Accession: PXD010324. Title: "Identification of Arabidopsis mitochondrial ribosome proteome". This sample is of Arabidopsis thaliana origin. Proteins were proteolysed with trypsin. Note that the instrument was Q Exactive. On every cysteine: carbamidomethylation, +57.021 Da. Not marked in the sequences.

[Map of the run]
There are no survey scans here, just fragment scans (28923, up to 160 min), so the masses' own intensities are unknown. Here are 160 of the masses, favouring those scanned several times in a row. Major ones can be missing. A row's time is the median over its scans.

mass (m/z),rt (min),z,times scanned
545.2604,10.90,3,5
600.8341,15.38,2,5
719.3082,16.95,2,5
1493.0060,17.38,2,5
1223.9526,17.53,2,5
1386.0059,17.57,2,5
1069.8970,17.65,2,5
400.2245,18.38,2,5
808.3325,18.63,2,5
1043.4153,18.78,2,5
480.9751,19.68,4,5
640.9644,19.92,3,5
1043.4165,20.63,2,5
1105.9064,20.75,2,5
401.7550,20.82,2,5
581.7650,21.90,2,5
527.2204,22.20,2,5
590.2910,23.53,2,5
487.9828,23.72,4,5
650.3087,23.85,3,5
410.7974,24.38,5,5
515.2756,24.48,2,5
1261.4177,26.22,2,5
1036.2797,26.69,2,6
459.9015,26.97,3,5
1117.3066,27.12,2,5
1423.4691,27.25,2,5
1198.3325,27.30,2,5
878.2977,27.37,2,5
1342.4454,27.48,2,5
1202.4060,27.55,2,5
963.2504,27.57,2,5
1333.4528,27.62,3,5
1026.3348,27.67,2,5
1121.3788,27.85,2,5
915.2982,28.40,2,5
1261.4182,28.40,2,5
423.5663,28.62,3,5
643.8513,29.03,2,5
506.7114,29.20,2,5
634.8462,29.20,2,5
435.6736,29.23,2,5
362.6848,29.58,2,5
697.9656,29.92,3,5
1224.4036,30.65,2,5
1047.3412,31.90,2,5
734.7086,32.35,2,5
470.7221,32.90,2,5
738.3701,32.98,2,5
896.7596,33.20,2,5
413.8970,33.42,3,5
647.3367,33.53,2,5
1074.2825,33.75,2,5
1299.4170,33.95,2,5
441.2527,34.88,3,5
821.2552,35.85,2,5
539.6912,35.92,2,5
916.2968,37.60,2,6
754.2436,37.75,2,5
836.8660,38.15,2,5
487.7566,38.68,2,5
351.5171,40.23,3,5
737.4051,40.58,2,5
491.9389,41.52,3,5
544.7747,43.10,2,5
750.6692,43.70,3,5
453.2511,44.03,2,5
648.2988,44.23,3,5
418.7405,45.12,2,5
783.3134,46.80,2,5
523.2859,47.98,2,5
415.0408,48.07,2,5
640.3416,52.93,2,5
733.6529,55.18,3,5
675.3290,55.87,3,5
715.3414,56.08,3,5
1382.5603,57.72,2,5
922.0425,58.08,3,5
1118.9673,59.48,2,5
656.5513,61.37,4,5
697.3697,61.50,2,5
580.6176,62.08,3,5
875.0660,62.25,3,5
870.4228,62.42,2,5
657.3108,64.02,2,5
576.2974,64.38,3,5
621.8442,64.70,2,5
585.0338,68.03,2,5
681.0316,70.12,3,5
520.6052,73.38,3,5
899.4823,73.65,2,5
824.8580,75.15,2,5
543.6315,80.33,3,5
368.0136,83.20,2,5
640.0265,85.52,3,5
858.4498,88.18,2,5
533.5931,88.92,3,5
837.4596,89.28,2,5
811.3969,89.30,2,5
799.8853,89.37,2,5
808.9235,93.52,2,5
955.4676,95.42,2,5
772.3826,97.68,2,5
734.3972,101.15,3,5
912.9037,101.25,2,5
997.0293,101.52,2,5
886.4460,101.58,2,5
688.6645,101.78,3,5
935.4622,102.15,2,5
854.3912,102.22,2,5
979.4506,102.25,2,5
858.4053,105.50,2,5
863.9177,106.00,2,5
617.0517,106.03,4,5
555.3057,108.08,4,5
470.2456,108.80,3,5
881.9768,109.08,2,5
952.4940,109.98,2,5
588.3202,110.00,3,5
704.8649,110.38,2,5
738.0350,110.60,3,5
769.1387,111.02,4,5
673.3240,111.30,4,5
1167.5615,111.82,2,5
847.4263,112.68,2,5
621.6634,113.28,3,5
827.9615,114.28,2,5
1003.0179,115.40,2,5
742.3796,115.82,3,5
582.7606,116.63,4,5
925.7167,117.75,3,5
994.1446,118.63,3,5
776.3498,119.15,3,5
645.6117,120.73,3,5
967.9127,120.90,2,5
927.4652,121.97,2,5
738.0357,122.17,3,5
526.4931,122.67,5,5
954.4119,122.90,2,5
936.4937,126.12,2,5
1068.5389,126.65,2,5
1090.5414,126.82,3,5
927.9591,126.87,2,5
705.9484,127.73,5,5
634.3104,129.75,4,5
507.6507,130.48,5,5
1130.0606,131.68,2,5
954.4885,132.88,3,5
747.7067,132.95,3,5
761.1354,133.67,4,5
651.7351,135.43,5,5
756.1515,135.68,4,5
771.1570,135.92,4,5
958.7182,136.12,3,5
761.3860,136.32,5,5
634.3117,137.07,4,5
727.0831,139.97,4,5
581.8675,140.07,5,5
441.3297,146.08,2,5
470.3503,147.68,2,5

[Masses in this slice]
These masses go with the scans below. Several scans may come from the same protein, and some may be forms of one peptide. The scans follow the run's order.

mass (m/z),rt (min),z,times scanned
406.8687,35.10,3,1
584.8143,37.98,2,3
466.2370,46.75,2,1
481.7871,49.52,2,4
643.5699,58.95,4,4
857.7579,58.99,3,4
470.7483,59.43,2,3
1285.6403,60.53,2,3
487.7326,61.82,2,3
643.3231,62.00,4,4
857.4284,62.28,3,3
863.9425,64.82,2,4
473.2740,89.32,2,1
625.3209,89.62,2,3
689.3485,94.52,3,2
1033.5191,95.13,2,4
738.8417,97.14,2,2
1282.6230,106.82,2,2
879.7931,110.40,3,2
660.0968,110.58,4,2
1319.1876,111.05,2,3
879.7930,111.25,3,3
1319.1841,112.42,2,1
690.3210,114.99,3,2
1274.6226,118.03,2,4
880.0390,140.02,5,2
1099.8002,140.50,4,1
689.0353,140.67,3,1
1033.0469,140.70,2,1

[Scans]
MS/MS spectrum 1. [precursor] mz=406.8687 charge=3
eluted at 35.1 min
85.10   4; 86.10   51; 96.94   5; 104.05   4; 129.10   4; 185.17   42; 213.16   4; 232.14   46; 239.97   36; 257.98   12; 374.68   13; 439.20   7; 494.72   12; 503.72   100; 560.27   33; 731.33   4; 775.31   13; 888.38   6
Hits:
1. VIEEMNRDGR	0.99
Marked peaks:
85.10   4 n/a; 86.10   51 imm(L/I); 96.94   5 n/a; 104.05   4 imm(M); 129.10   4 n/a; 185.17   42 a2; 213.16   4 b2; 232.14   46 y2; 239.97   36 n/a; 257.98   12 n/a; 374.68   13 y6(2+); 439.20   7 y7(2+); 494.72   12 y8-18(2+); 503.72   100 y8(2+); 560.27   33 y9(2+); 731.33   4 y6-17; 775.31   13 n/a; 888.38   6 n/a

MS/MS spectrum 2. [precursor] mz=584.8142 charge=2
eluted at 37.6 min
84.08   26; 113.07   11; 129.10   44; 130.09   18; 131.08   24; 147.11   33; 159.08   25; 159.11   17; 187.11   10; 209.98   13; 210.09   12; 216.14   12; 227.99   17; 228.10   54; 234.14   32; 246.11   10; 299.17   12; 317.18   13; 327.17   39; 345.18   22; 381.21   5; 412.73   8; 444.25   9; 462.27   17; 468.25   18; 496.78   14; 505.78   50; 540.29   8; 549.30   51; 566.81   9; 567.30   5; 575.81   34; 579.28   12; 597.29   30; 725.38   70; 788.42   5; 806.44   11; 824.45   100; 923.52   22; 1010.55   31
Hits:
1. ASSVVKESFSK	0.99
Marked peaks:
84.08   26 imm(K-17); 113.07   11 n/a; 129.10   44 y1-18; 130.09   18 y1-17; 131.08   24 a2; 147.11   33 y1; 159.08   25 b2; 159.11   17 int(SV-28); 187.11   10 int(SV); 209.98   13 n/a; 210.09   12 n/a; 216.14   12 y2-18; 227.99   17 n/a; 228.10   54 b3-18; 234.14   32 y2; 246.11   10 b3; 299.17   12 n/a; 317.18   13 a4; 327.17   39 b4-18; 345.18   22 b4; 381.21   5 y3; 412.73   8 y7(2+); 444.25   9 b5; 462.27   17 y8(2+); 468.25   18 y4; 496.78   14 y9-18(2+); 505.78   50 y9(2+); 540.29   8 y10-18(2+); 549.30   51 y10(2+); 566.81   9 n/a; 567.30   5 n/a; 575.81   34 p-18(2+); 579.28   12 y5-18; 597.29   30 y5; 725.38   70 y6; 788.42   5 b8; 806.44   11 y7-18; 824.45   100 y7; 923.52   22 y8; 1010.55   31 y9

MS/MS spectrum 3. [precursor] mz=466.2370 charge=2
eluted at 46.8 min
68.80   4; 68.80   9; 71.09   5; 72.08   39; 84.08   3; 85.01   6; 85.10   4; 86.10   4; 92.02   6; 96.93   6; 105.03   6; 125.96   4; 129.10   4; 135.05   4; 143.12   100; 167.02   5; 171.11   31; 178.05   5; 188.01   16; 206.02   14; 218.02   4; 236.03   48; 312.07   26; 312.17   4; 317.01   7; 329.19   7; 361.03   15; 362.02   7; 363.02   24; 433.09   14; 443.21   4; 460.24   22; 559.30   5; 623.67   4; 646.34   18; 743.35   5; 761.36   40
Hits:
1. AVDSVMGPR	0.99
Marked peaks:
68.80   4 n/a; 68.80   9 n/a; 71.09   5 n/a; 72.08   39 imm(V); 84.08   3 n/a; 85.01   6 n/a; 85.10   4 n/a; 86.10   4 n/a; 92.02   6 n/a; 96.93   6 n/a; 105.03   6 n/a; 125.96   4 n/a; 129.10   4 n/a; 135.05   4 n/a; 143.12   100 a2; 167.02   5 n/a; 171.11   31 b2; 178.05   5 n/a; 188.01   16 n/a; 206.02   14 n/a; 218.02   4 n/a; 236.03   48 n/a; 312.07   26 n/a; 312.17   4 y3-17; 317.01   7 n/a; 329.19   7 y3; 361.03   15 n/a; 362.02   7 n/a; 363.02   24 n/a; 433.09   14 n/a; 443.21   4 y4-17; 460.24   22 y4; 559.30   5 y5; 623.67   4 n/a; 646.34   18 y6; 743.35   5 y7-18; 761.36   40 y7

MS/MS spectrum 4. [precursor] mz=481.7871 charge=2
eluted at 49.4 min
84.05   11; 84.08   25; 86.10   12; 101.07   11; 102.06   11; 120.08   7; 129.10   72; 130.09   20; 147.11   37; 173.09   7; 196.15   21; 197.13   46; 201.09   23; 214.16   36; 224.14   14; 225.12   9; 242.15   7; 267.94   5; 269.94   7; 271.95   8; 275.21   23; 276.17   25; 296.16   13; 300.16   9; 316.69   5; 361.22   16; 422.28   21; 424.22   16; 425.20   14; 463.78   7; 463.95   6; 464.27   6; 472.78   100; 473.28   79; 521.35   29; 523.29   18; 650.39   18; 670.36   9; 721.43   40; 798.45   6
Hits:
1. QLAEVFKK	0.99
Marked peaks:
84.05   11 imm(E-18); 84.08   25 imm(K-17); 86.10   12 imm(L/I); 101.07   11 a1; 102.06   11 imm(E); 120.08   7 imm(F); 129.10   72 y1-18; 130.09   20 y1-17; 147.11   37 y1; 173.09   7 int(AE-28); 196.15   21 n/a; 197.13   46 n/a; 201.09   23 int(AE); 214.16   36 a2; 224.14   14 b2-18; 225.12   9 b2-17; 242.15   7 b2; 267.94   5 n/a; 269.94   7 n/a; 271.95   8 n/a; 275.21   23 y2; 276.17   25 int(FK); 296.16   13 b3-17; 300.16   9 int(AEV); 316.69   5 y5-18(2+); 361.22   16 y6(2+); 422.28   21 y3; 424.22   16 b4-18; 425.20   14 b4-17; 463.78   7 n/a; 463.95   6 n/a; 464.27   6 n/a; 472.78   100 p-18(2+); 473.28   79 p-17(2+); 521.35   29 y4; 523.29   18 b5-18; 650.39   18 y5; 670.36   9 b6-18; 721.43   40 y6; 798.45   6 b7-18

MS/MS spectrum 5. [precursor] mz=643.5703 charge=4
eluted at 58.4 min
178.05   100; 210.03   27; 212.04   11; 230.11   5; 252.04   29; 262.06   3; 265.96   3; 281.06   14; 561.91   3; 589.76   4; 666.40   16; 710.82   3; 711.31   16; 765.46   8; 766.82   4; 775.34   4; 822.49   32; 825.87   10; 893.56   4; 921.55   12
Hits:
1. VIRPAEVGVTQGGEN(+0.98)QEEKKESDA	0.65
2. VIRPAEVGVTQGGENQ(+0.98)EEKKESDA	0.10
3. something else	0.25
Positional isomers that this scan does not fully resolve.
Marked peaks for the leading candidate:
178.05   100 n/a; 210.03   27 n/a; 212.04   11 n/a; 230.11   5 n/a; 252.04   29 n/a; 262.06   3 n/a; 265.96   3 n/a; 281.06   14 n/a; 561.91   3 n/a; 589.76   4 y10(2+); 666.40   16 b6; 710.82   3 n/a; 711.31   16 y13(2+); 765.46   8 b7; 766.82   4 y14-17(2+); 775.34   4 y14(2+); 822.49   32 b8; 825.87   10 n/a; 893.56   4 a9; 921.55   12 b9

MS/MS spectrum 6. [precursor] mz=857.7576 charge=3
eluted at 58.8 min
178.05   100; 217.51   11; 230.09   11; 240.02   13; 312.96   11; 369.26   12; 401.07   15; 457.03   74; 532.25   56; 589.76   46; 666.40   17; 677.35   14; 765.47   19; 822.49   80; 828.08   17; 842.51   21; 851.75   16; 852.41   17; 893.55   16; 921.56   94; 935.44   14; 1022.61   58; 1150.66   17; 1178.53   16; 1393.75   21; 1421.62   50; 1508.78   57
Hits:
1. VIRPAEVGVTQGGEN(+0.98)QEEKKESDA	0.70
2. VIRPAEVGVTQGGENQ(+0.98)EEKKESDA	0.15
Positional isomers that this scan does not fully resolve.
Marked peaks for the leading candidate:
178.05   100 n/a; 217.51   11 n/a; 230.09   11 n/a; 240.02   13 n/a; 312.96   11 n/a; 369.26   12 b3; 401.07   15 n/a; 457.03   74 n/a; 532.25   56 y9(2+); 589.76   46 y10(2+); 666.40   17 b6; 677.35   14 y6; 765.47   19 b7; 822.49   80 b8; 828.08   17 n/a; 842.51   21 n/a; 851.75   16 p-18(3+); 852.41   17 n/a; 893.55   16 n/a; 921.56   94 b9; 935.44   14 y8; 1022.61   58 b10; 1150.66   17 b11; 1178.53   16 y10; 1393.75   21 b14; 1421.62   50 y13; 1508.78   57 b15

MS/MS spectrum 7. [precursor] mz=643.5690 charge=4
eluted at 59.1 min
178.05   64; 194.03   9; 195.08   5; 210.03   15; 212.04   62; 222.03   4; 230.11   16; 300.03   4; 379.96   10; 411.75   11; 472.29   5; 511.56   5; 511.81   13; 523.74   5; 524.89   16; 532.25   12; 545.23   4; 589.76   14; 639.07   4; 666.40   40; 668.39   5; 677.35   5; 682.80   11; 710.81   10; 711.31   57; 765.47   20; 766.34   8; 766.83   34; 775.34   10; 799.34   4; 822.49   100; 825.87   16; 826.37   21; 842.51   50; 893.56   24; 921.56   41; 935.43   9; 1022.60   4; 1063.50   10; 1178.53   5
Hits:
1. VIRPAEVGVTQGGEN(+0.98)QEEKKESDA	0.90
Marked peaks:
178.05   64 n/a; 194.03   9 n/a; 195.08   5 n/a; 210.03   15 n/a; 212.04   62 n/a; 222.03   4 n/a; 230.11   16 int(TQ); 300.03   4 n/a; 379.96   10 n/a; 411.75   11 b8(2+); 472.29   5 n/a; 511.56   5 n/a; 511.81   13 b10(2+); 523.74   5 y9-17(2+); 524.89   16 n/a; 532.25   12 y9(2+); 545.23   4 n/a; 589.76   14 y10(2+); 639.07   4 p-18(4+); 666.40   40 b6; 668.39   5 n/a; 677.35   5 y6; 682.80   11 y12(2+); 710.81   10 n/a; 711.31   57 y13(2+); 765.47   20 b7; 766.34   8 y14-18(2+); 766.83   34 y14-17(2+); 775.34   10 y14(2+); 799.34   4 n/a; 822.49   100 b8; 825.87   16 y15(2+); 826.37   21 y15(2+) isotope; 842.51   50 n/a; 893.56   24 a9; 921.56   41 b9; 935.43   9 n/a; 1022.60   4 b10; 1063.50   10 y9; 1178.53   5 y10

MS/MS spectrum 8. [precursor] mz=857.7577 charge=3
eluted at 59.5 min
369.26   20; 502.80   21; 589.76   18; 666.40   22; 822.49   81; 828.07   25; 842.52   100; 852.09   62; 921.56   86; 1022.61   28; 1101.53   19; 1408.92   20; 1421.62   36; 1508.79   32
The same neutral mass as scan 7, at another charge and at about the same time. The peaks in common include scan 7's b6, b8, b9, b10 and y10(2+).
Hits:
1. VIRPAEVGVTQGGEN(+0.98)QEEKKESDA	0.70
2. VIRPAEVGVTQGGENQ(+0.98)EEKKESDA	0.10
3. something else	0.20
Positional isomers that this scan does not fully resolve.
Marked peaks for the leading candidate:
369.26   20 b3; 502.80   21 b10-18(2+); 589.76   18 y10(2+); 666.40   22 b6; 822.49   81 b8; 828.07   25 n/a; 842.52   100 n/a; 852.09   62 p-17(3+); 921.56   86 b9; 1022.61   28 b10; 1101.53   19 n/a; 1408.92   20 n/a; 1421.62   36 y13; 1508.79   32 b15

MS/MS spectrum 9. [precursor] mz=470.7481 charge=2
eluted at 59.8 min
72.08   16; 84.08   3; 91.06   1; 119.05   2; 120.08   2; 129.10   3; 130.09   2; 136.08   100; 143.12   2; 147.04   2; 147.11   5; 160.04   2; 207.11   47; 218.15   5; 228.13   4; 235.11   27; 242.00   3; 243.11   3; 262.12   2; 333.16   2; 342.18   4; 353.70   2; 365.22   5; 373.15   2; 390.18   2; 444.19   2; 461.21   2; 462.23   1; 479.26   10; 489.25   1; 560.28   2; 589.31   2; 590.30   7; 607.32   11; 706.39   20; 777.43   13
Hits:
1. YAVQNFAK	0.99
Marked peaks:
72.08   16 imm(V); 84.08   3 imm(K-17); 91.06   1 n/a; 119.05   2 n/a; 120.08   2 imm(F); 129.10   3 y1-18; 130.09   2 y1-17; 136.08   100 imm(Y); 143.12   2 n/a; 147.04   2 n/a; 147.11   5 y1; 160.04   2 n/a; 207.11   47 a2; 218.15   5 y2; 228.13   4 int(VQ); 235.11   27 b2; 242.00   3 n/a; 243.11   3 int(QN); 262.12   2 int(NF); 333.16   2 int(NFA); 342.18   4 int(VQN); 353.70   2 y6(2+); 365.22   5 y3; 373.15   2 n/a; 390.18   2 int(QNF); 444.19   2 n/a; 461.21   2 n/a; 462.23   1 b4; 479.26   10 y4; 489.25   1 int(VQNF); 560.28   2 n/a; 589.31   2 n/a; 590.30   7 y5-17; 607.32   11 y5; 706.39   20 y6; 777.43   13 y7

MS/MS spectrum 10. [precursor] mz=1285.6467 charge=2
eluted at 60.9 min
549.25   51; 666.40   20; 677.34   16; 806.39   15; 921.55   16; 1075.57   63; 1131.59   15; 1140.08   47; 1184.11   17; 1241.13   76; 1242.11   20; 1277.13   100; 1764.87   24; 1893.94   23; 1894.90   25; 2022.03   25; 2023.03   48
Relative to scan 7, this peptide measures about 0.97 Da lighter. Recurring here: scan 7's b6, b9 and y6.
Hits:
1. VIRPAEVGVTQGGENQEEKKESDA	0.90
Marked peaks:
549.25   51 y5; 666.40   20 b6; 677.34   16 y6; 806.39   15 y7; 921.55   16 b9; 1075.57   63 b20(2+); 1131.59   15 b21-17(2+); 1140.08   47 b21(2+); 1184.11   17 n/a; 1241.13   76 b23(2+); 1242.11   20 n/a; 1277.13   100 p-17(2+); 1764.87   24 b17; 1893.94   23 b18; 1894.90   25 n/a; 2022.03   25 b19; 2023.03   48 b19 isotope

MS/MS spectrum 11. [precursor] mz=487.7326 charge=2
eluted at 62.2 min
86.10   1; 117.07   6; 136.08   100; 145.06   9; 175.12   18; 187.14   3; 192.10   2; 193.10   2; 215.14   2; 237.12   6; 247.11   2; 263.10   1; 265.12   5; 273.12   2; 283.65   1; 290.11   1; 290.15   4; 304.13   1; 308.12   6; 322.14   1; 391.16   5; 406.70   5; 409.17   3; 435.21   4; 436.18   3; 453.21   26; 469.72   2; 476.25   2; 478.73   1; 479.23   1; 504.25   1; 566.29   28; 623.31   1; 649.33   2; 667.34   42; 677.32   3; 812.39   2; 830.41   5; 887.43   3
Hits:
1. SGYTLYDR	0.99
Marked peaks:
86.10   1 imm(L/I); 117.07   6 a2; 136.08   100 imm(Y); 145.06   9 b2; 175.12   18 y1; 187.14   3 int(TL-28); 192.10   2 n/a; 193.10   2 n/a; 215.14   2 int(TL); 237.12   6 int(YT-28); 247.11   2 int(YT-18); 263.10   1 n/a; 265.12   5 int(YT); 273.12   2 y2-17; 283.65   1 y4(2+); 290.11   1 b3-18; 290.15   4 y2; 304.13   1 int(GYT-18); 308.12   6 b3; 322.14   1 int(GYT); 391.16   5 b4-18; 406.70   5 y6-18(2+); 409.17   3 b4; 435.21   4 y7-18(2+); 436.18   3 y3-17; 453.21   26 y3; 469.72   2 n/a; 476.25   2 n/a; 478.73   1 p-18(2+); 479.23   1 p-18(2+) isotope; 504.25   1 b5-18; 566.29   28 y4; 623.31   1 n/a; 649.33   2 y5-18; 667.34   42 y5; 677.32   3 n/a; 812.39   2 y6-18; 830.41   5 y6; 887.43   3 y7

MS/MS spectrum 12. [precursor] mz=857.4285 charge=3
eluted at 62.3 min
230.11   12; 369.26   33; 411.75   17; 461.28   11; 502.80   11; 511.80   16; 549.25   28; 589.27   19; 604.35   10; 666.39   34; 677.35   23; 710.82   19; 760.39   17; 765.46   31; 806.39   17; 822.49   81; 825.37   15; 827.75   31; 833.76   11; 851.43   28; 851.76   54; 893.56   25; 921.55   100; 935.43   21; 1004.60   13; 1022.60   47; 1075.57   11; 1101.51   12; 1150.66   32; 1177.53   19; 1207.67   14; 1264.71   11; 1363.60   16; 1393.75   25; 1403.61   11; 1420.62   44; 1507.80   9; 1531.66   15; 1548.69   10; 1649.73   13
Same neutral mass as scan 10, at another charge. Recurring here: scan 10's b6, b9, b20(2+), y5, y6 and y7.
Hits:
1. VIRPAEVGVTQGGENQEEKKESDA	0.99
Marked peaks:
230.11   12 int(TQ); 369.26   33 b3; 411.75   17 b8(2+); 461.28   11 b9(2+); 502.80   11 b10-18(2+); 511.80   16 b10(2+); 549.25   28 y5; 589.27   19 y10(2+); 604.35   10 b12(2+); 666.39   34 b6; 677.35   23 y6; 710.82   19 y13(2+); 760.39   17 n/a; 765.46   31 b7; 806.39   17 y7; 822.49   81 b8; 825.37   15 y15(2+); 827.75   31 n/a; 833.76   11 n/a; 851.43   28 p-18(3+); 851.76   54 p-17(3+); 893.56   25 a9; 921.55   100 b9; 935.43   21 y8; 1004.60   13 b10-18; 1022.60   47 b10; 1075.57   11 b20(2+); 1101.51   12 y21(2+); 1150.66   32 b11; 1177.53   19 y10; 1207.67   14 b12; 1264.71   11 b13; 1363.60   16 y12; 1393.75   25 b14; 1403.61   11 y13-17; 1420.62   44 y13; 1507.80   9 b15; 1531.66   15 y14-17; 1548.69   10 y14; 1649.73   13 y15

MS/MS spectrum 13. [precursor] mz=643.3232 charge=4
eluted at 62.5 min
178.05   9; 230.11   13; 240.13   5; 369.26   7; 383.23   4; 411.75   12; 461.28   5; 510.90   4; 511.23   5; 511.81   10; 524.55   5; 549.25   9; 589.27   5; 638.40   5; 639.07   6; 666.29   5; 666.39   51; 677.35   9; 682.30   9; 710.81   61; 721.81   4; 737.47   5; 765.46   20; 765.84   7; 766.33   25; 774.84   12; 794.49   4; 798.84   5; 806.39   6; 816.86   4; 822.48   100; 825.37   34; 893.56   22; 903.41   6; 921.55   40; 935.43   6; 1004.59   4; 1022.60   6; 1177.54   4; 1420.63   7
The same neutral mass as scan 12, at another charge and at about the same time. Recurring here: that scan's y6, y7, y8, y10, y10(2+), y13, y13(2+) and y15(2+).
Hits:
1. VIRPAEVGVTQGGENQEEKKESDA	0.99
Marked peaks:
178.05   9 n/a; 230.11   13 int(TQ); 240.13   5 n/a; 369.26   7 b3; 383.23   4 b7(2+); 411.75   12 b8(2+); 461.28   5 b9(2+); 510.90   4 n/a; 511.23   5 n/a; 511.81   10 b10(2+); 524.55   5 n/a; 549.25   9 y5; 589.27   5 y10(2+); 638.40   5 a6; 639.07   6 p-17(4+); 666.29   5 n/a; 666.39   51 b6; 677.35   9 y6; 682.30   9 y12(2+); 710.81   61 y13(2+); 721.81   4 n/a; 737.47   5 a7; 765.46   20 b7; 765.84   7 y14-18(2+); 766.33   25 y14-17(2+); 774.84   12 y14(2+); 794.49   4 a8; 798.84   5 n/a; 806.39   6 y7; 816.86   4 y15-17(2+); 822.48   100 b8; 825.37   34 y15(2+); 893.56   22 a9; 903.41   6 y17(2+); 921.55   40 b9; 935.43   6 y8; 1004.59   4 b10-18; 1022.60   6 b10; 1177.54   4 y10; 1420.63   7 y13

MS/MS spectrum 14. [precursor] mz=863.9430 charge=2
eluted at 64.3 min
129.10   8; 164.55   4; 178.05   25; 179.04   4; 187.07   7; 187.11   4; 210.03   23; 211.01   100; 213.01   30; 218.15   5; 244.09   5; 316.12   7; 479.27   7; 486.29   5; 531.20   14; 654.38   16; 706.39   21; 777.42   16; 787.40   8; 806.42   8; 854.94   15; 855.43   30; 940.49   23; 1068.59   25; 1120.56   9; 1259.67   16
Relative to scan 9, this peptide measures about 786.39 Da heavier. Shared peaks include scan 9's y2, y4, y6 and y7.
Hits:
1. DAENTKKYAVQNFAK	0.99
Marked peaks:
129.10   8 y1-18; 164.55   4 n/a; 178.05   25 n/a; 179.04   4 n/a; 187.07   7 b2; 187.11   4 n/a; 210.03   23 n/a; 211.01   100 n/a; 213.01   30 n/a; 218.15   5 y2; 244.09   5 int(EN); 316.12   7 b3; 479.27   7 y4; 486.29   5 n/a; 531.20   14 b5; 654.38   16 n/a; 706.39   21 y6; 777.42   16 y7; 787.40   8 b7; 806.42   8 y14(2+); 854.94   15 p-18(2+); 855.43   30 p-17(2+); 940.49   23 y8; 1068.59   25 y9; 1120.56   9 b10; 1259.67   16 n/a

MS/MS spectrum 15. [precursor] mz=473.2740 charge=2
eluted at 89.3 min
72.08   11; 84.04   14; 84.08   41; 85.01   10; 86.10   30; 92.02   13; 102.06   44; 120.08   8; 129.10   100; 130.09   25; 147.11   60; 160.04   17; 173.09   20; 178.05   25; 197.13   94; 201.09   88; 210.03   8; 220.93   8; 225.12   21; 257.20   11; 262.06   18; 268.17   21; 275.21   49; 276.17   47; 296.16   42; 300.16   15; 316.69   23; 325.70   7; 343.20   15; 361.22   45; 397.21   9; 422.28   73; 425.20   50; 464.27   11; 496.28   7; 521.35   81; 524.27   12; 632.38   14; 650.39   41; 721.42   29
Against scan 4, the neutral mass is about 17.03 Da lighter. Recurring here: scan 4's y1, y2, y3, y4, y5, y6 and y6(2+). Moved by the same mass: that scan's b2 to 225.12.
Hits:
1. (-17.03)-QLAEVFKK	0.99
Marked peaks:
72.08   11 imm(V); 84.04   14 a1; 84.08   41 imm(K-17); 85.01   10 n/a; 86.10   30 imm(L/I); 92.02   13 n/a; 102.06   44 imm(E); 120.08   8 imm(F); 129.10   100 y1-18; 130.09   25 y1-17; 147.11   60 y1; 160.04   17 n/a; 173.09   20 int(AE-28); 178.05   25 n/a; 197.13   94 a2; 201.09   88 int(AE); 210.03   8 n/a; 220.93   8 n/a; 225.12   21 b2; 257.20   11 y2-18; 262.06   18 n/a; 268.17   21 a3; 275.21   49 y2; 276.17   47 int(FK); 296.16   42 b3; 300.16   15 int(AEV); 316.69   23 y5-18(2+); 325.70   7 y5(2+); 343.20   15 n/a; 361.22   45 y6(2+); 397.21   9 a4; 422.28   73 y3; 425.20   50 b4; 464.27   11 p-18(2+); 496.28   7 a5; 521.35   81 y4; 524.27   12 b5; 632.38   14 y5-18; 650.39   41 y5; 721.42   29 y6

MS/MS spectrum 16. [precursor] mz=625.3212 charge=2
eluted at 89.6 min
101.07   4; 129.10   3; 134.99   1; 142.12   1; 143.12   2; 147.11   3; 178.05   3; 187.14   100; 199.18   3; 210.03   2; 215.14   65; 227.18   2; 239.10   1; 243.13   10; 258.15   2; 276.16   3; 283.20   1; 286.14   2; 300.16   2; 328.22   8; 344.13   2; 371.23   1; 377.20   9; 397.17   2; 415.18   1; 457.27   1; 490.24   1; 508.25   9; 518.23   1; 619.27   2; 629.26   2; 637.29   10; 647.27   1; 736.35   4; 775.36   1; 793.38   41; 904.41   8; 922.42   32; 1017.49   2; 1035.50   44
Hits:
1. TLLEGVEMTEK	0.99
Marked peaks:
101.07   4 n/a; 129.10   3 y1-18; 134.99   1 n/a; 142.12   1 n/a; 143.12   2 n/a; 147.11   3 y1; 178.05   3 n/a; 187.14   100 a2; 199.18   3 int(LL-28); 210.03   2 n/a; 215.14   65 b2; 227.18   2 int(LL); 239.10   1 n/a; 243.13   10 int(LE); 258.15   2 y2-18; 276.16   3 y2; 283.20   1 n/a; 286.14   2 int(EGV); 300.16   2 int(LEG); 328.22   8 b3; 344.13   2 n/a; 371.23   1 n/a; 377.20   9 y3; 397.17   2 n/a; 415.18   1 int(EGVE); 457.27   1 b4; 490.24   1 y4-18; 508.25   9 y4; 518.23   1 n/a; 619.27   2 y5-18; 629.26   2 n/a; 637.29   10 y5; 647.27   1 n/a; 736.35   4 y6; 775.36   1 y7-18; 793.38   41 y7; 904.41   8 y8-18; 922.42   32 y8; 1017.49   2 y9-18; 1035.50   44 y9

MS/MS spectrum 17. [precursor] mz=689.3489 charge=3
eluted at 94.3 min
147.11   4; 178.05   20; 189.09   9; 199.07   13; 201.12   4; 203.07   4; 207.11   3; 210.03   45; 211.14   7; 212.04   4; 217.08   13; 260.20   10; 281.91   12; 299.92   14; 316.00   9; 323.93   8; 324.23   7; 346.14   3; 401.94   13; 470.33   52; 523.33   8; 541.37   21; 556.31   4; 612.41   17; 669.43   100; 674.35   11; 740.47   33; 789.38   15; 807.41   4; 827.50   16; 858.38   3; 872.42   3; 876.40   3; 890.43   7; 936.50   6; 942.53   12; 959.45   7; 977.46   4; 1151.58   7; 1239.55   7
Hits:
1. ESFSKLDTSEDSAGAAPLLK	0.99
Marked peaks:
147.11   4 y1; 178.05   20 n/a; 189.09   9 a2; 199.07   13 b2-18; 201.12   4 n/a; 203.07   4 int(DS); 207.11   3 n/a; 210.03   45 n/a; 211.14   7 int(PL); 212.04   4 n/a; 217.08   13 b2; 260.20   10 y2; 281.91   12 n/a; 299.92   14 n/a; 316.00   9 n/a; 323.93   8 n/a; 324.23   7 int(PLL); 346.14   3 b3-18; 401.94   13 n/a; 470.33   52 y4; 523.33   8 n/a; 541.37   21 y5; 556.31   4 n/a; 612.41   17 y6; 669.43   100 y7; 674.35   11 b6-18; 740.47   33 y8; 789.38   15 b7-18; 807.41   4 n/a; 827.50   16 y9; 858.38   3 n/a; 872.42   3 n/a; 876.40   3 n/a; 890.43   7 b8-18; 936.50   6 n/a; 942.53   12 y10; 959.45   7 n/a; 977.46   4 b9-18; 1151.58   7 n/a; 1239.55   7 b11

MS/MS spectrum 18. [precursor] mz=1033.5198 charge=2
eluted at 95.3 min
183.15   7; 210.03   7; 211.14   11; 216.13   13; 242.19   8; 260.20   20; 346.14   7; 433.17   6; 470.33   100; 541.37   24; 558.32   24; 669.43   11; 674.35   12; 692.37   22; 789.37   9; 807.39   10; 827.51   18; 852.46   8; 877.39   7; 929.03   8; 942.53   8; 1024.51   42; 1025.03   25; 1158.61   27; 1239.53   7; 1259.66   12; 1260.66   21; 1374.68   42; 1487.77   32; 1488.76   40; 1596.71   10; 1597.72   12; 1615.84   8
Same neutral mass as scan 17, in a different charge state. Shared peaks include scan 17's b11, y2, y4, y5, y7, y9 and y10.
Hits:
1. ESFSKLDTSEDSAGAAPLLK	0.99
Marked peaks:
183.15   7 int(PL-28); 210.03   7 n/a; 211.14   11 int(PL); 216.13   13 int(SK); 242.19   8 y2-18; 260.20   20 y2; 346.14   7 b3-18; 433.17   6 b4-18; 470.33   100 y4; 541.37   24 y5; 558.32   24 n/a; 669.43   11 y7; 674.35   12 b6-18; 692.37   22 b6; 789.37   9 b7-18; 807.39   10 b7; 827.51   18 y9; 852.46   8 n/a; 877.39   7 n/a; 929.03   8 n/a; 942.53   8 y10; 1024.51   42 p-18(2+); 1025.03   25 n/a; 1158.61   27 y12; 1239.53   7 b11; 1259.66   12 y13; 1260.66   21 n/a; 1374.68   42 y14; 1487.77   32 y15; 1488.76   40 n/a; 1596.71   10 b16; 1597.72   12 b16 isotope; 1615.84   8 y16

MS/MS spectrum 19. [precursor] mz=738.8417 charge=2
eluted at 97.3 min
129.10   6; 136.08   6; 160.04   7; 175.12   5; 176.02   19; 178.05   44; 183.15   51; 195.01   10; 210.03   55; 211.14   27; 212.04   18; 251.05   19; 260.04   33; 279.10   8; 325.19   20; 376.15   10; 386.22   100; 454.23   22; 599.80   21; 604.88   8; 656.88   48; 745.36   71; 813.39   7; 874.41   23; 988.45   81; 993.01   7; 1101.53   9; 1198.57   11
Hits:
1. YDPINEPFDPNR	0.99
Marked peaks:
129.10   6 n/a; 136.08   6 imm(Y); 160.04   7 n/a; 175.12   5 y1; 176.02   19 n/a; 178.05   44 n/a; 183.15   51 int(PI-28); 195.01   10 n/a; 210.03   55 n/a; 211.14   27 int(PI); 212.04   18 n/a; 251.05   19 n/a; 260.04   33 n/a; 279.10   8 b2; 325.19   20 int(PIN); 376.15   10 b3; 386.22   100 y3; 454.23   22 int(PINE); 599.80   21 y10(2+); 604.88   8 n/a; 656.88   48 n/a; 745.36   71 y6; 813.39   7 n/a; 874.41   23 y7; 988.45   81 y8; 993.01   7 n/a; 1101.53   9 y9; 1198.57   11 y10

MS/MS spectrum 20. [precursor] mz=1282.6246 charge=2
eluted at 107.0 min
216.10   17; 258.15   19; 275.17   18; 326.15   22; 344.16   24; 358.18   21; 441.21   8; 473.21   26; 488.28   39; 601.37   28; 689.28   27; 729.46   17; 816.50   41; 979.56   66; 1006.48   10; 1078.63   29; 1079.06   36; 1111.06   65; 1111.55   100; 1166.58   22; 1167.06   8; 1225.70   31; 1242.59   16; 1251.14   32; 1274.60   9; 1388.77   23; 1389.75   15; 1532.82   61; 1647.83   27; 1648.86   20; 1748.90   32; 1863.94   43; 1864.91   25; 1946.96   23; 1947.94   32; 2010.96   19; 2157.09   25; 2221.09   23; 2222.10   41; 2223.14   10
Hits:
1. NTQPIM(+15.99)N(+0.98)TN(+0.98)GSYFVYSKLNVQK	0.99
Marked peaks:
216.10   17 b2; 258.15   19 y2-17; 275.17   18 y2; 326.15   22 b3-18; 344.16   24 b3; 358.18   21 int(PIM(+15.99)); 441.21   8 b4; 473.21   26 int(PIM(+15.99)N(+0.98)); 488.28   39 y4; 601.37   28 y5; 689.28   27 int(PIM(+15.99)N(+0.98)TN(+0.98)); 729.46   17 y6; 816.50   41 y7; 979.56   66 y8; 1006.48   10 n/a; 1078.63   29 y9; 1079.06   36 y19-64(2+); 1111.06   65 y19(2+); 1111.55   100 y19(2+) isotope; 1166.58   22 y20-17(2+); 1167.06   8 n/a; 1225.70   31 y10; 1242.59   16 n/a; 1251.14   32 n/a; 1274.60   9 n/a; 1388.77   23 y11; 1389.75   15 n/a; 1532.82   61 y13; 1647.83   27 y14; 1648.86   20 n/a; 1748.90   32 y15; 1863.94   43 y16; 1864.91   25 n/a; 1946.96   23 y17-64; 1947.94   32 n/a; 2010.96   19 y17; 2157.09   25 y19-64; 2221.09   23 y19; 2222.10   41 y19 isotope; 2223.14   10 n/a

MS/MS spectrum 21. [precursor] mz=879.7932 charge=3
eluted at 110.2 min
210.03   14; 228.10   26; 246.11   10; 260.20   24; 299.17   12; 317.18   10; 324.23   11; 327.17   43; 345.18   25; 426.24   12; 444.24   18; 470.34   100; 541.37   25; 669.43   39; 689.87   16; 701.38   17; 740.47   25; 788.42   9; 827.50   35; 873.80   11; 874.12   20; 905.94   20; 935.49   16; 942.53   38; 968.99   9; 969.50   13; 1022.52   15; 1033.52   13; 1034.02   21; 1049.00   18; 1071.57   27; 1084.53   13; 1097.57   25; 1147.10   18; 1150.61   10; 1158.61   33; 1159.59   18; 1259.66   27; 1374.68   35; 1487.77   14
Against scan 18, this peptide measures about 571.33 Da heavier. The peaks in common include that scan's y5, y7, y9, y10, y12, y13, y14 and y15.
Hits:
1. ASSVVKESFSKLDTSEDSAGAAPLLK	0.99
Marked peaks:
210.03   14 n/a; 228.10   26 b3-18; 246.11   10 b3; 260.20   24 y2; 299.17   12 n/a; 317.18   10 a4; 324.23   11 int(PLL); 327.17   43 b4-18; 345.18   25 b4; 426.24   12 b5-18; 444.24   18 b5; 470.34   100 y4; 541.37   25 y5; 669.43   39 y7; 689.87   16 b13(2+); 701.38   17 b7; 740.47   25 y8; 788.42   9 b8; 827.50   35 y9; 873.80   11 p-18(3+); 874.12   20 p-17(3+); 905.94   20 b17(2+); 935.49   16 b9; 942.53   38 y10; 968.99   9 y19(2+); 969.50   13 y19(2+) isotope; 1022.52   15 b10; 1033.52   13 y20(2+); 1034.02   21 y20(2+) isotope; 1049.00   18 b21(2+); 1071.57   27 y11; 1084.53   13 b22(2+); 1097.57   25 y21(2+); 1147.10   18 y22(2+); 1150.61   10 b11; 1158.61   33 y12; 1159.59   18 n/a; 1259.66   27 y13; 1374.68   35 y14; 1487.77   14 y15

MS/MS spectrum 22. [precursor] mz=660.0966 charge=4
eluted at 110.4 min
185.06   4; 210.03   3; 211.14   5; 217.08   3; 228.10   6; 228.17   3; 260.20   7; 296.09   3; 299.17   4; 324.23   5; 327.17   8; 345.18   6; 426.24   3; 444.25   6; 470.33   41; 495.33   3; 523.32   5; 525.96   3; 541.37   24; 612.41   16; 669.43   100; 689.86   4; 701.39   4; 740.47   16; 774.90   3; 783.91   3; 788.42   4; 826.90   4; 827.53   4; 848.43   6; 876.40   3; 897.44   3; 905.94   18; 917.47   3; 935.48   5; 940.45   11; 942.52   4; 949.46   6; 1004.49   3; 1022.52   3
Same neutral mass as scan 21, in a different charge state and at about the same time. Recurring here: scan 21's b13(2+), b17(2+), y2, y4, y5, y7, y8 and y10.
Hits:
1. ASSVVKESFSKLDTSEDSAGAAPLLK	0.99
Marked peaks:
185.06   4 n/a; 210.03   3 n/a; 211.14   5 int(PL); 217.08   3 int(ES); 228.10   6 b3-18; 228.17   3 int(VK); 260.20   7 y2; 296.09   3 n/a; 299.17   4 n/a; 324.23   5 int(PLL); 327.17   8 b4-18; 345.18   6 b4; 426.24   3 b5-18; 444.25   6 b5; 470.33   41 y4; 495.33   3 n/a; 523.32   5 n/a; 525.96   3 n/a; 541.37   24 y5; 612.41   16 y6; 669.43   100 y7; 689.86   4 b13(2+); 701.39   4 b7; 740.47   16 y8; 774.90   3 b15-18(2+); 783.91   3 b15(2+); 788.42   4 b8; 826.90   4 n/a; 827.53   4 n/a; 848.43   6 b16(2+); 876.40   3 n/a; 897.44   3 n/a; 905.94   18 b17(2+); 917.47   3 b9-18; 935.48   5 b9; 940.45   11 b18-18(2+); 942.52   4 y10; 949.46   6 b18(2+); 1004.49   3 n/a; 1022.52   3 b10

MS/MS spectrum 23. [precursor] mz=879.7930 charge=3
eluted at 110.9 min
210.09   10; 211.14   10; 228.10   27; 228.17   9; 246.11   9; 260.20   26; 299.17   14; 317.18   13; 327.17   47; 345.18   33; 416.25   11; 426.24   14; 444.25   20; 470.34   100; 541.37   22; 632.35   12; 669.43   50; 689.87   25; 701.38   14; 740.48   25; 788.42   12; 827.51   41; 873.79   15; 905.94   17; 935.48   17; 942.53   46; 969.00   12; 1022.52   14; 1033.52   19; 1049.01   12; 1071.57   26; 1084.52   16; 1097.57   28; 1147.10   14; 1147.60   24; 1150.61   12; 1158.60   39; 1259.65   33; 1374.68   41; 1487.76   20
The same neutral mass as scan 22, at another charge. The peaks in common include scan 22's b13(2+), b17(2+), y2, y4, y5, y7, y8 and y10.
Hits:
1. ASSVVKESFSKLDTSEDSAGAAPLLK	0.99
Marked peaks:
210.09   10 n/a; 211.14   10 int(PL); 228.10   27 b3-18; 228.17   9 int(VK); 246.11   9 b3; 260.20   26 y2; 299.17   14 n/a; 317.18   13 a4; 327.17   47 b4-18; 345.18   33 b4; 416.25   11 a5; 426.24   14 b5-18; 444.25   20 b5; 470.34   100 y4; 541.37   22 y5; 632.35   12 b12(2+); 669.43   50 y7; 689.87   25 b13(2+); 701.38   14 b7; 740.48   25 y8; 788.42   12 b8; 827.51   41 y9; 873.79   15 p-18(3+); 905.94   17 b17(2+); 935.48   17 b9; 942.53   46 y10; 969.00   12 y19(2+); 1022.52   14 b10; 1033.52   19 y20(2+); 1049.01   12 b21(2+); 1071.57   26 y11; 1084.52   16 b22(2+); 1097.57   28 y21(2+); 1147.10   14 y22(2+); 1147.60   24 y22(2+) isotope; 1150.61   12 b11; 1158.60   39 y12; 1259.65   33 y13; 1374.68   41 y14; 1487.76   20 y15

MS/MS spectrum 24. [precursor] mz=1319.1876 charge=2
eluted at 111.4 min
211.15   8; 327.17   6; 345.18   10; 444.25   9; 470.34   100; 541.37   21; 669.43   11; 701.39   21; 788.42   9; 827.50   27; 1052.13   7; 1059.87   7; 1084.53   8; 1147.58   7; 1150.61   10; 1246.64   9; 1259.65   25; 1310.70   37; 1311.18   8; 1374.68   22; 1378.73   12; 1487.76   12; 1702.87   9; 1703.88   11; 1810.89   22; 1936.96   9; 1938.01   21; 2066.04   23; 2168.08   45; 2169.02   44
The same neutral mass as scan 21, in a different charge state. Shared peaks include scan 21's b22(2+), y4, y5, y7, y9, y13, y14 and y15.
Hits:
1. ASSVVKESFSKLDTSEDSAGAAPLLK	0.99
Marked peaks:
211.15   8 int(PL); 327.17   6 b4-18; 345.18   10 b4; 444.25   9 b5; 470.34   100 y4; 541.37   21 y5; 669.43   11 y7; 701.39   21 b7; 788.42   9 b8; 827.50   27 y9; 1052.13   7 n/a; 1059.87   7 n/a; 1084.53   8 b22(2+); 1147.58   7 n/a; 1150.61   10 b11; 1246.64   9 n/a; 1259.65   25 y13; 1310.70   37 p-17(2+); 1311.18   8 n/a; 1374.68   22 y14; 1378.73   12 b13; 1487.76   12 y15; 1702.87   9 y17; 1703.88   11 y17 isotope; 1810.89   22 b17; 1936.96   9 y19; 1938.01   21 n/a; 2066.04   23 y20; 2168.08   45 n/a; 2169.02   44 n/a

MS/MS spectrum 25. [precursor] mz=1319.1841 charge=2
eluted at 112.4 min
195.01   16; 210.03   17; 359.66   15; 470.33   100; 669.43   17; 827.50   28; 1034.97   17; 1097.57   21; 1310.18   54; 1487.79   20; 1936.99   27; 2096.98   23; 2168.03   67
The same neutral mass as scan 23, at another charge. Shared peaks include that scan's y4, y7, y9 and y21(2+).
Hits:
1. ASSVVKESFSKLDTSEDSAGAAPLLK	0.60
2. something else	0.40
Marked peaks:
195.01   16 n/a; 210.03   17 n/a; 359.66   15 n/a; 470.33   100 y4; 669.43   17 y7; 827.50   28 y9; 1034.97   17 n/a; 1097.57   21 y21(2+); 1310.18   54 p-18(2+); 1487.79   20 n/a; 1936.99   27 y19; 2096.98   23 b21; 2168.03   67 b22

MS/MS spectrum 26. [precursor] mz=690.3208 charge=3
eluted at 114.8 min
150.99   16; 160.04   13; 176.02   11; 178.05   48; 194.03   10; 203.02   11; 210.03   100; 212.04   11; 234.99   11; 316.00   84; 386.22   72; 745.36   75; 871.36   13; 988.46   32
Relative to scan 19, this peptide measures about 592.27 Da heavier. Recurring here: scan 19's y3, y6 and y8. Shifted by that mass: scan 19's b2 to 871.36 (b7 here).
Hits:
1. FGMEKYDPINEPFDPNR	0.90
Marked peaks:
150.99   16 n/a; 160.04   13 n/a; 176.02   11 n/a; 178.05   48 n/a; 194.03   10 n/a; 203.02   11 n/a; 210.03   100 n/a; 212.04   11 n/a; 234.99   11 n/a; 316.00   84 n/a; 386.22   72 y3; 745.36   75 y6; 871.36   13 b7; 988.46   32 y8

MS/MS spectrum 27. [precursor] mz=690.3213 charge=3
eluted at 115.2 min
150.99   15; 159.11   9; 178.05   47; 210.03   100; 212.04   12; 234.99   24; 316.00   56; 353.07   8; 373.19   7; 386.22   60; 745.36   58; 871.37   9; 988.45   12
The same precursor as scan 26 and at about the same time. Shared peaks include scan 26's b7, y3, y6 and y8.
Hits:
1. FGMEKYDPINEPFDPNR	0.90
Marked peaks:
150.99   15 n/a; 159.11   9 n/a; 178.05   47 n/a; 210.03   100 n/a; 212.04   12 n/a; 234.99   24 n/a; 316.00   56 n/a; 353.07   8 n/a; 373.19   7 y6(2+); 386.22   60 y3; 745.36   58 y6; 871.37   9 b7; 988.45   12 y8

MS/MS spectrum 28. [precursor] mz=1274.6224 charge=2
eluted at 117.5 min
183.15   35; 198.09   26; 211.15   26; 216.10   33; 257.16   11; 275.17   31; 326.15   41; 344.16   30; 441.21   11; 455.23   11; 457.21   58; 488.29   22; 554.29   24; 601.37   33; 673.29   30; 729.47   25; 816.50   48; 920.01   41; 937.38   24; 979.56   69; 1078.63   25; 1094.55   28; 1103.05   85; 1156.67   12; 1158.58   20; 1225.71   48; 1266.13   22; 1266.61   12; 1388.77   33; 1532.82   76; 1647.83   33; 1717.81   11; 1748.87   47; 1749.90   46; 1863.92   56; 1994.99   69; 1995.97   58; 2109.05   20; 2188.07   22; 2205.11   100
Relative to scan 20, the neutral mass is about 16.00 Da lighter. Shared peaks include that scan's y8, y9, y10, y11, y13, y14, y15 and y16. Moved by the same mass, divided by the ion's charge: that scan's y17 to 1994.99, y19 to 2205.11, y19(2+) to 1103.05.
Hits:
1. NTQPIMN(+0.98)TN(+0.98)GSYFVYSKLNVQK	0.98
Marked peaks:
183.15   35 int(PI-28); 198.09   26 b2-18; 211.15   26 int(PI); 216.10   33 b2; 257.16   11 y2-18; 275.17   31 y2; 326.15   41 b3-18; 344.16   30 b3; 441.21   11 b4; 455.23   11 n/a; 457.21   58 int(PIMN(+0.98)); 488.29   22 y4; 554.29   24 b5; 601.37   33 y5; 673.29   30 int(PIMN(+0.98)TN(+0.98)); 729.47   25 y6; 816.50   48 y7; 920.01   41 n/a; 937.38   24 n/a; 979.56   69 y8; 1078.63   25 y9; 1094.55   28 y19-17(2+); 1103.05   85 y19(2+); 1156.67   12 n/a; 1158.58   20 y20-17(2+); 1225.71   48 y10; 1266.13   22 p-17(2+); 1266.61   12 n/a; 1388.77   33 y11; 1532.82   76 y13; 1647.83   33 y14; 1717.81   11 n/a; 1748.87   47 y15; 1749.90   46 n/a; 1863.92   56 y16; 1994.99   69 y17; 1995.97   58 n/a; 2109.05   20 n/a; 2188.07   22 y19-17; 2205.11   100 y19

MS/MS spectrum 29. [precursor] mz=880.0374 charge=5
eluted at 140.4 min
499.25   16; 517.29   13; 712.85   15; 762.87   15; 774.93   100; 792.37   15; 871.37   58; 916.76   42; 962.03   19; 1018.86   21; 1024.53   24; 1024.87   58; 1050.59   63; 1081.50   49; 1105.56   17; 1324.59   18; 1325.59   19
Hits:
1. FGMEKYDPINEPFDPNRHN(+0.98)AVFQVPDASKPEGTVAHVLK via the M+1 peak	0.25
2. FGMEKYDPINEPFDPN(+0.98)RHNAVFQVPDASKPEGTVAHVLK via the M+1 peak	0.20
3. FGMEKYDPIN(+0.98)EPFDPNRHNAVFQVPDASKPEGTVAHVLK via the M+1 peak	0.05
4. FGMEKYDPINEPFDPNRHNAVFQVPDASKPEGTVAHVLK via the M+2 peak	0.05
5. something else	0.45
A deamidated peptide is hard to tell from a heavier isotope of the unmodified one.
Marked peaks for the leading candidate:
499.25   16 n/a; 517.29   13 y10-17(2+); 712.85   15 n/a; 762.87   15 n/a; 774.93   100 y15(2+); 792.37   15 n/a; 871.37   58 b7; 916.76   42 b23(3+); 962.03   19 y18(2+); 1018.86   21 n/a; 1024.53   24 y28(3+); 1024.87   58 y28(3+) isotope; 1050.59   63 y10; 1081.50   49 b9; 1105.56   17 y30(3+); 1324.59   18 b11; 1325.59   19 b11 isotope

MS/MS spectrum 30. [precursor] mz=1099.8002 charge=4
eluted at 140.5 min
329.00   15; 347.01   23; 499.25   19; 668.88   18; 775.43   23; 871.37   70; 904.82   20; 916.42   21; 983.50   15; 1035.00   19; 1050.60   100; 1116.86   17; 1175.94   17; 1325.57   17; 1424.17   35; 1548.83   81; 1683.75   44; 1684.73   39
Hits:
1. FGMEKYDPIN(+0.98)EPFDPNRHNAVFQVPDASKPEGTVAHVLK via the M+1 peak	0.50
2. FGMEKYDPINEPFDPNRHNAVFQVPDASKPEGTVAHVLK via the M+2 peak	0.05
3. something else	0.45
A deamidated peptide is hard to tell from a heavier isotope of the unmodified one.
Marked peaks for the leading candidate:
329.00   15 n/a; 347.01   23 n/a; 499.25   19 int(PDASK); 668.88   18 y13(2+); 775.43   23 n/a; 871.37   70 b7; 904.82   20 n/a; 916.42   21 n/a; 983.50   15 n/a; 1035.00   19 n/a; 1050.60   100 y10; 1116.86   17 n/a; 1175.94   17 n/a; 1325.57   17 b11; 1424.17   35 b24(2+); 1548.83   81 y15; 1683.75   44 n/a; 1684.73   39 b14

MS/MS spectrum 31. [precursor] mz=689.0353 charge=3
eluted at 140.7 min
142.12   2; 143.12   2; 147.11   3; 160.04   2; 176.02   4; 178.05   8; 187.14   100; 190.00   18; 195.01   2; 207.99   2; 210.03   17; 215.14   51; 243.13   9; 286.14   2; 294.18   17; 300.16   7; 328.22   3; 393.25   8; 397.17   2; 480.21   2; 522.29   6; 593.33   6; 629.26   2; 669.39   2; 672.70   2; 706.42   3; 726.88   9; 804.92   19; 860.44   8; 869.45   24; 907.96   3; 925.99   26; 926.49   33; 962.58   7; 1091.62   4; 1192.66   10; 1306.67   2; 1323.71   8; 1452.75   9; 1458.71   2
Compared with scan 16, this peptide measures about 815.46 Da heavier. Recurring here: scan 16's b2, b3 and y1. Shifted by that mass: scan 16's y2 to 1091.62 (y9 here), y3 to 1192.66 (y10 here), y4 to 1323.71 (y11 here), y5 to 1452.75 (y12 here).
Hits:
1. TLLEGVEMTEKQLAEVFK	0.99
Marked peaks:
142.12   2 n/a; 143.12   2 n/a; 147.11   3 y1; 160.04   2 n/a; 176.02   4 n/a; 178.05   8 n/a; 187.14   100 a2; 190.00   18 n/a; 195.01   2 n/a; 207.99   2 n/a; 210.03   17 n/a; 215.14   51 b2; 243.13   9 int(LE); 286.14   2 int(EGV); 294.18   17 y2; 300.16   7 int(LEG); 328.22   3 b3; 393.25   8 y3; 397.17   2 n/a; 480.21   2 n/a; 522.29   6 y4; 593.33   6 y5; 629.26   2 n/a; 669.39   2 n/a; 672.70   2 n/a; 706.42   3 y6; 726.88   9 y12(2+); 804.92   19 y14(2+); 860.44   8 y15-18(2+); 869.45   24 y15(2+); 907.96   3 n/a; 925.99   26 y16(2+); 926.49   33 y16(2+) isotope; 962.58   7 y8; 1091.62   4 y9; 1192.66   10 y10; 1306.67   2 y11-17; 1323.71   8 y11; 1452.75   9 y12; 1458.71   2 n/a

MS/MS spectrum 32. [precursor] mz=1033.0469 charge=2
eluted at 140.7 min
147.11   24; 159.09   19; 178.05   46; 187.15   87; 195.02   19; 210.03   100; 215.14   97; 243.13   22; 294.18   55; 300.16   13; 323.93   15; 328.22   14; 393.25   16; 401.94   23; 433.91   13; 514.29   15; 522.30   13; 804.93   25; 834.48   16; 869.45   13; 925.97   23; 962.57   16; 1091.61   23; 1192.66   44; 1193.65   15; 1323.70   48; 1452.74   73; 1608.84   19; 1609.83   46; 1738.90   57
The same neutral mass as scan 31, at another charge and at about the same time. The peaks in common include that scan's y4, y8, y9, y10, y11, y12, y14(2+) and y15(2+).
Hits:
1. TLLEGVEMTEKQLAEVFK	0.99
Marked peaks:
147.11   24 y1; 159.09   19 n/a; 178.05   46 n/a; 187.15   87 a2; 195.02   19 n/a; 210.03   100 n/a; 215.14   97 b2; 243.13   22 int(LE); 294.18   55 y2; 300.16   13 int(LEG); 323.93   15 n/a; 328.22   14 b3; 393.25   16 y3; 401.94   23 n/a; 433.91   13 n/a; 514.29   15 b5; 522.30   13 y4; 804.93   25 y14(2+); 834.48   16 y7; 869.45   13 y15(2+); 925.97   23 n/a; 962.57   16 y8; 1091.61   23 y9; 1192.66   44 y10; 1193.65   15 n/a; 1323.70   48 y11; 1452.74   73 y12; 1608.84   19 y14; 1609.83   46 n/a; 1738.90   57 n/a

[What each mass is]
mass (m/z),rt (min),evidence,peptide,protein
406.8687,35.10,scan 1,VIEEMNRDGR,At1g60770
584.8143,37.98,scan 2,ASSVVKESFSK,Mge2 (or a close relative)
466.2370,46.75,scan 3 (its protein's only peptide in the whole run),AVDSVMGPR,AT12CYS-1 (rests on one peptide)
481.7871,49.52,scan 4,QLAEVFKK,Mge2
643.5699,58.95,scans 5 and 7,VIRPAEVGVTQGGEN(+0.98)QEEKKESDA,Mge2
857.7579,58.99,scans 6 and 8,VIRPAEVGVTQGGEN(+0.98)QEEKKESDA (site uncertain),Mge2
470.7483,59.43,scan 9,YAVQNFAK,Mge2
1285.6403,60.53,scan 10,VIRPAEVGVTQGGENQEEKKESDA,Mge2
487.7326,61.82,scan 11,SGYTLYDR,Mge2
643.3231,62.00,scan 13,VIRPAEVGVTQGGENQEEKKESDA,Mge2
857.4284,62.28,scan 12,VIRPAEVGVTQGGENQEEKKESDA,Mge2
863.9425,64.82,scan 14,DAENTKKYAVQNFAK,Mge2
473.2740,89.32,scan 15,(-17.03)-QLAEVFKK,Mge2
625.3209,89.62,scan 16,TLLEGVEMTEK,Mge2
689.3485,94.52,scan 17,ESFSKLDTSEDSAGAAPLLK,Mge2
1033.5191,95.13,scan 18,ESFSKLDTSEDSAGAAPLLK,Mge2
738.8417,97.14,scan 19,YDPINEPFDPNR,Mge2
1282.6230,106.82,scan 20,NTQPIM(+15.99)N(+0.98)TN(+0.98)GSYFVYSKLNVQK,-
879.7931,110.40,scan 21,ASSVVKESFSKLDTSEDSAGAAPLLK,Mge2
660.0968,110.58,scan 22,ASSVVKESFSKLDTSEDSAGAAPLLK,Mge2
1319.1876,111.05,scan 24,ASSVVKESFSKLDTSEDSAGAAPLLK,Mge2
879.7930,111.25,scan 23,ASSVVKESFSKLDTSEDSAGAAPLLK,Mge2
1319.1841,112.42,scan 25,ASSVVKESFSKLDTSEDSAGAAPLLK (uncertain),"Mge2, if the peptide is right"
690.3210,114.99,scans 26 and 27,FGMEKYDPINEPFDPNR,Mge2
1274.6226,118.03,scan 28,NTQPIMN(+0.98)TN(+0.98)GSYFVYSKLNVQK,-
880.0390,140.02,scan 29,FGMEKYDPINEPFDPNRHN(+0.98)AVFQVPDASKPEGTVAHVLK via the M+1 peak (only a guess),"Mge2, if the peptide is right"
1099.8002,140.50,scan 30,FGMEKYDPIN(+0.98)EPFDPNRHNAVFQVPDASKPEGTVAHVLK via the M+1 peak (only a guess),"Mge2, if the peptide is right"
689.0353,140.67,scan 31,TLLEGVEMTEKQLAEVFK,Mge2
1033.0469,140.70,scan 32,TLLEGVEMTEKQLAEVFK,Mge2

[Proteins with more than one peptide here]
- Scans 2, 4, 6, 7, 9, 10, 11, 12, 13, 14, 15, 16, 17, 18, 19, 21, 22, 23, 24, 26, 27, 31 and 32: 12 peptides of GrpE protein homolog 2, mitochondrial (Mge2, Q8LB47). These scans cover residues 186-200, 212-273 and 296-327 of its 327 residues. 1 of the peptides could also come from a close relative. Scans 5, 8, 25, 29 and 30 may belong here too.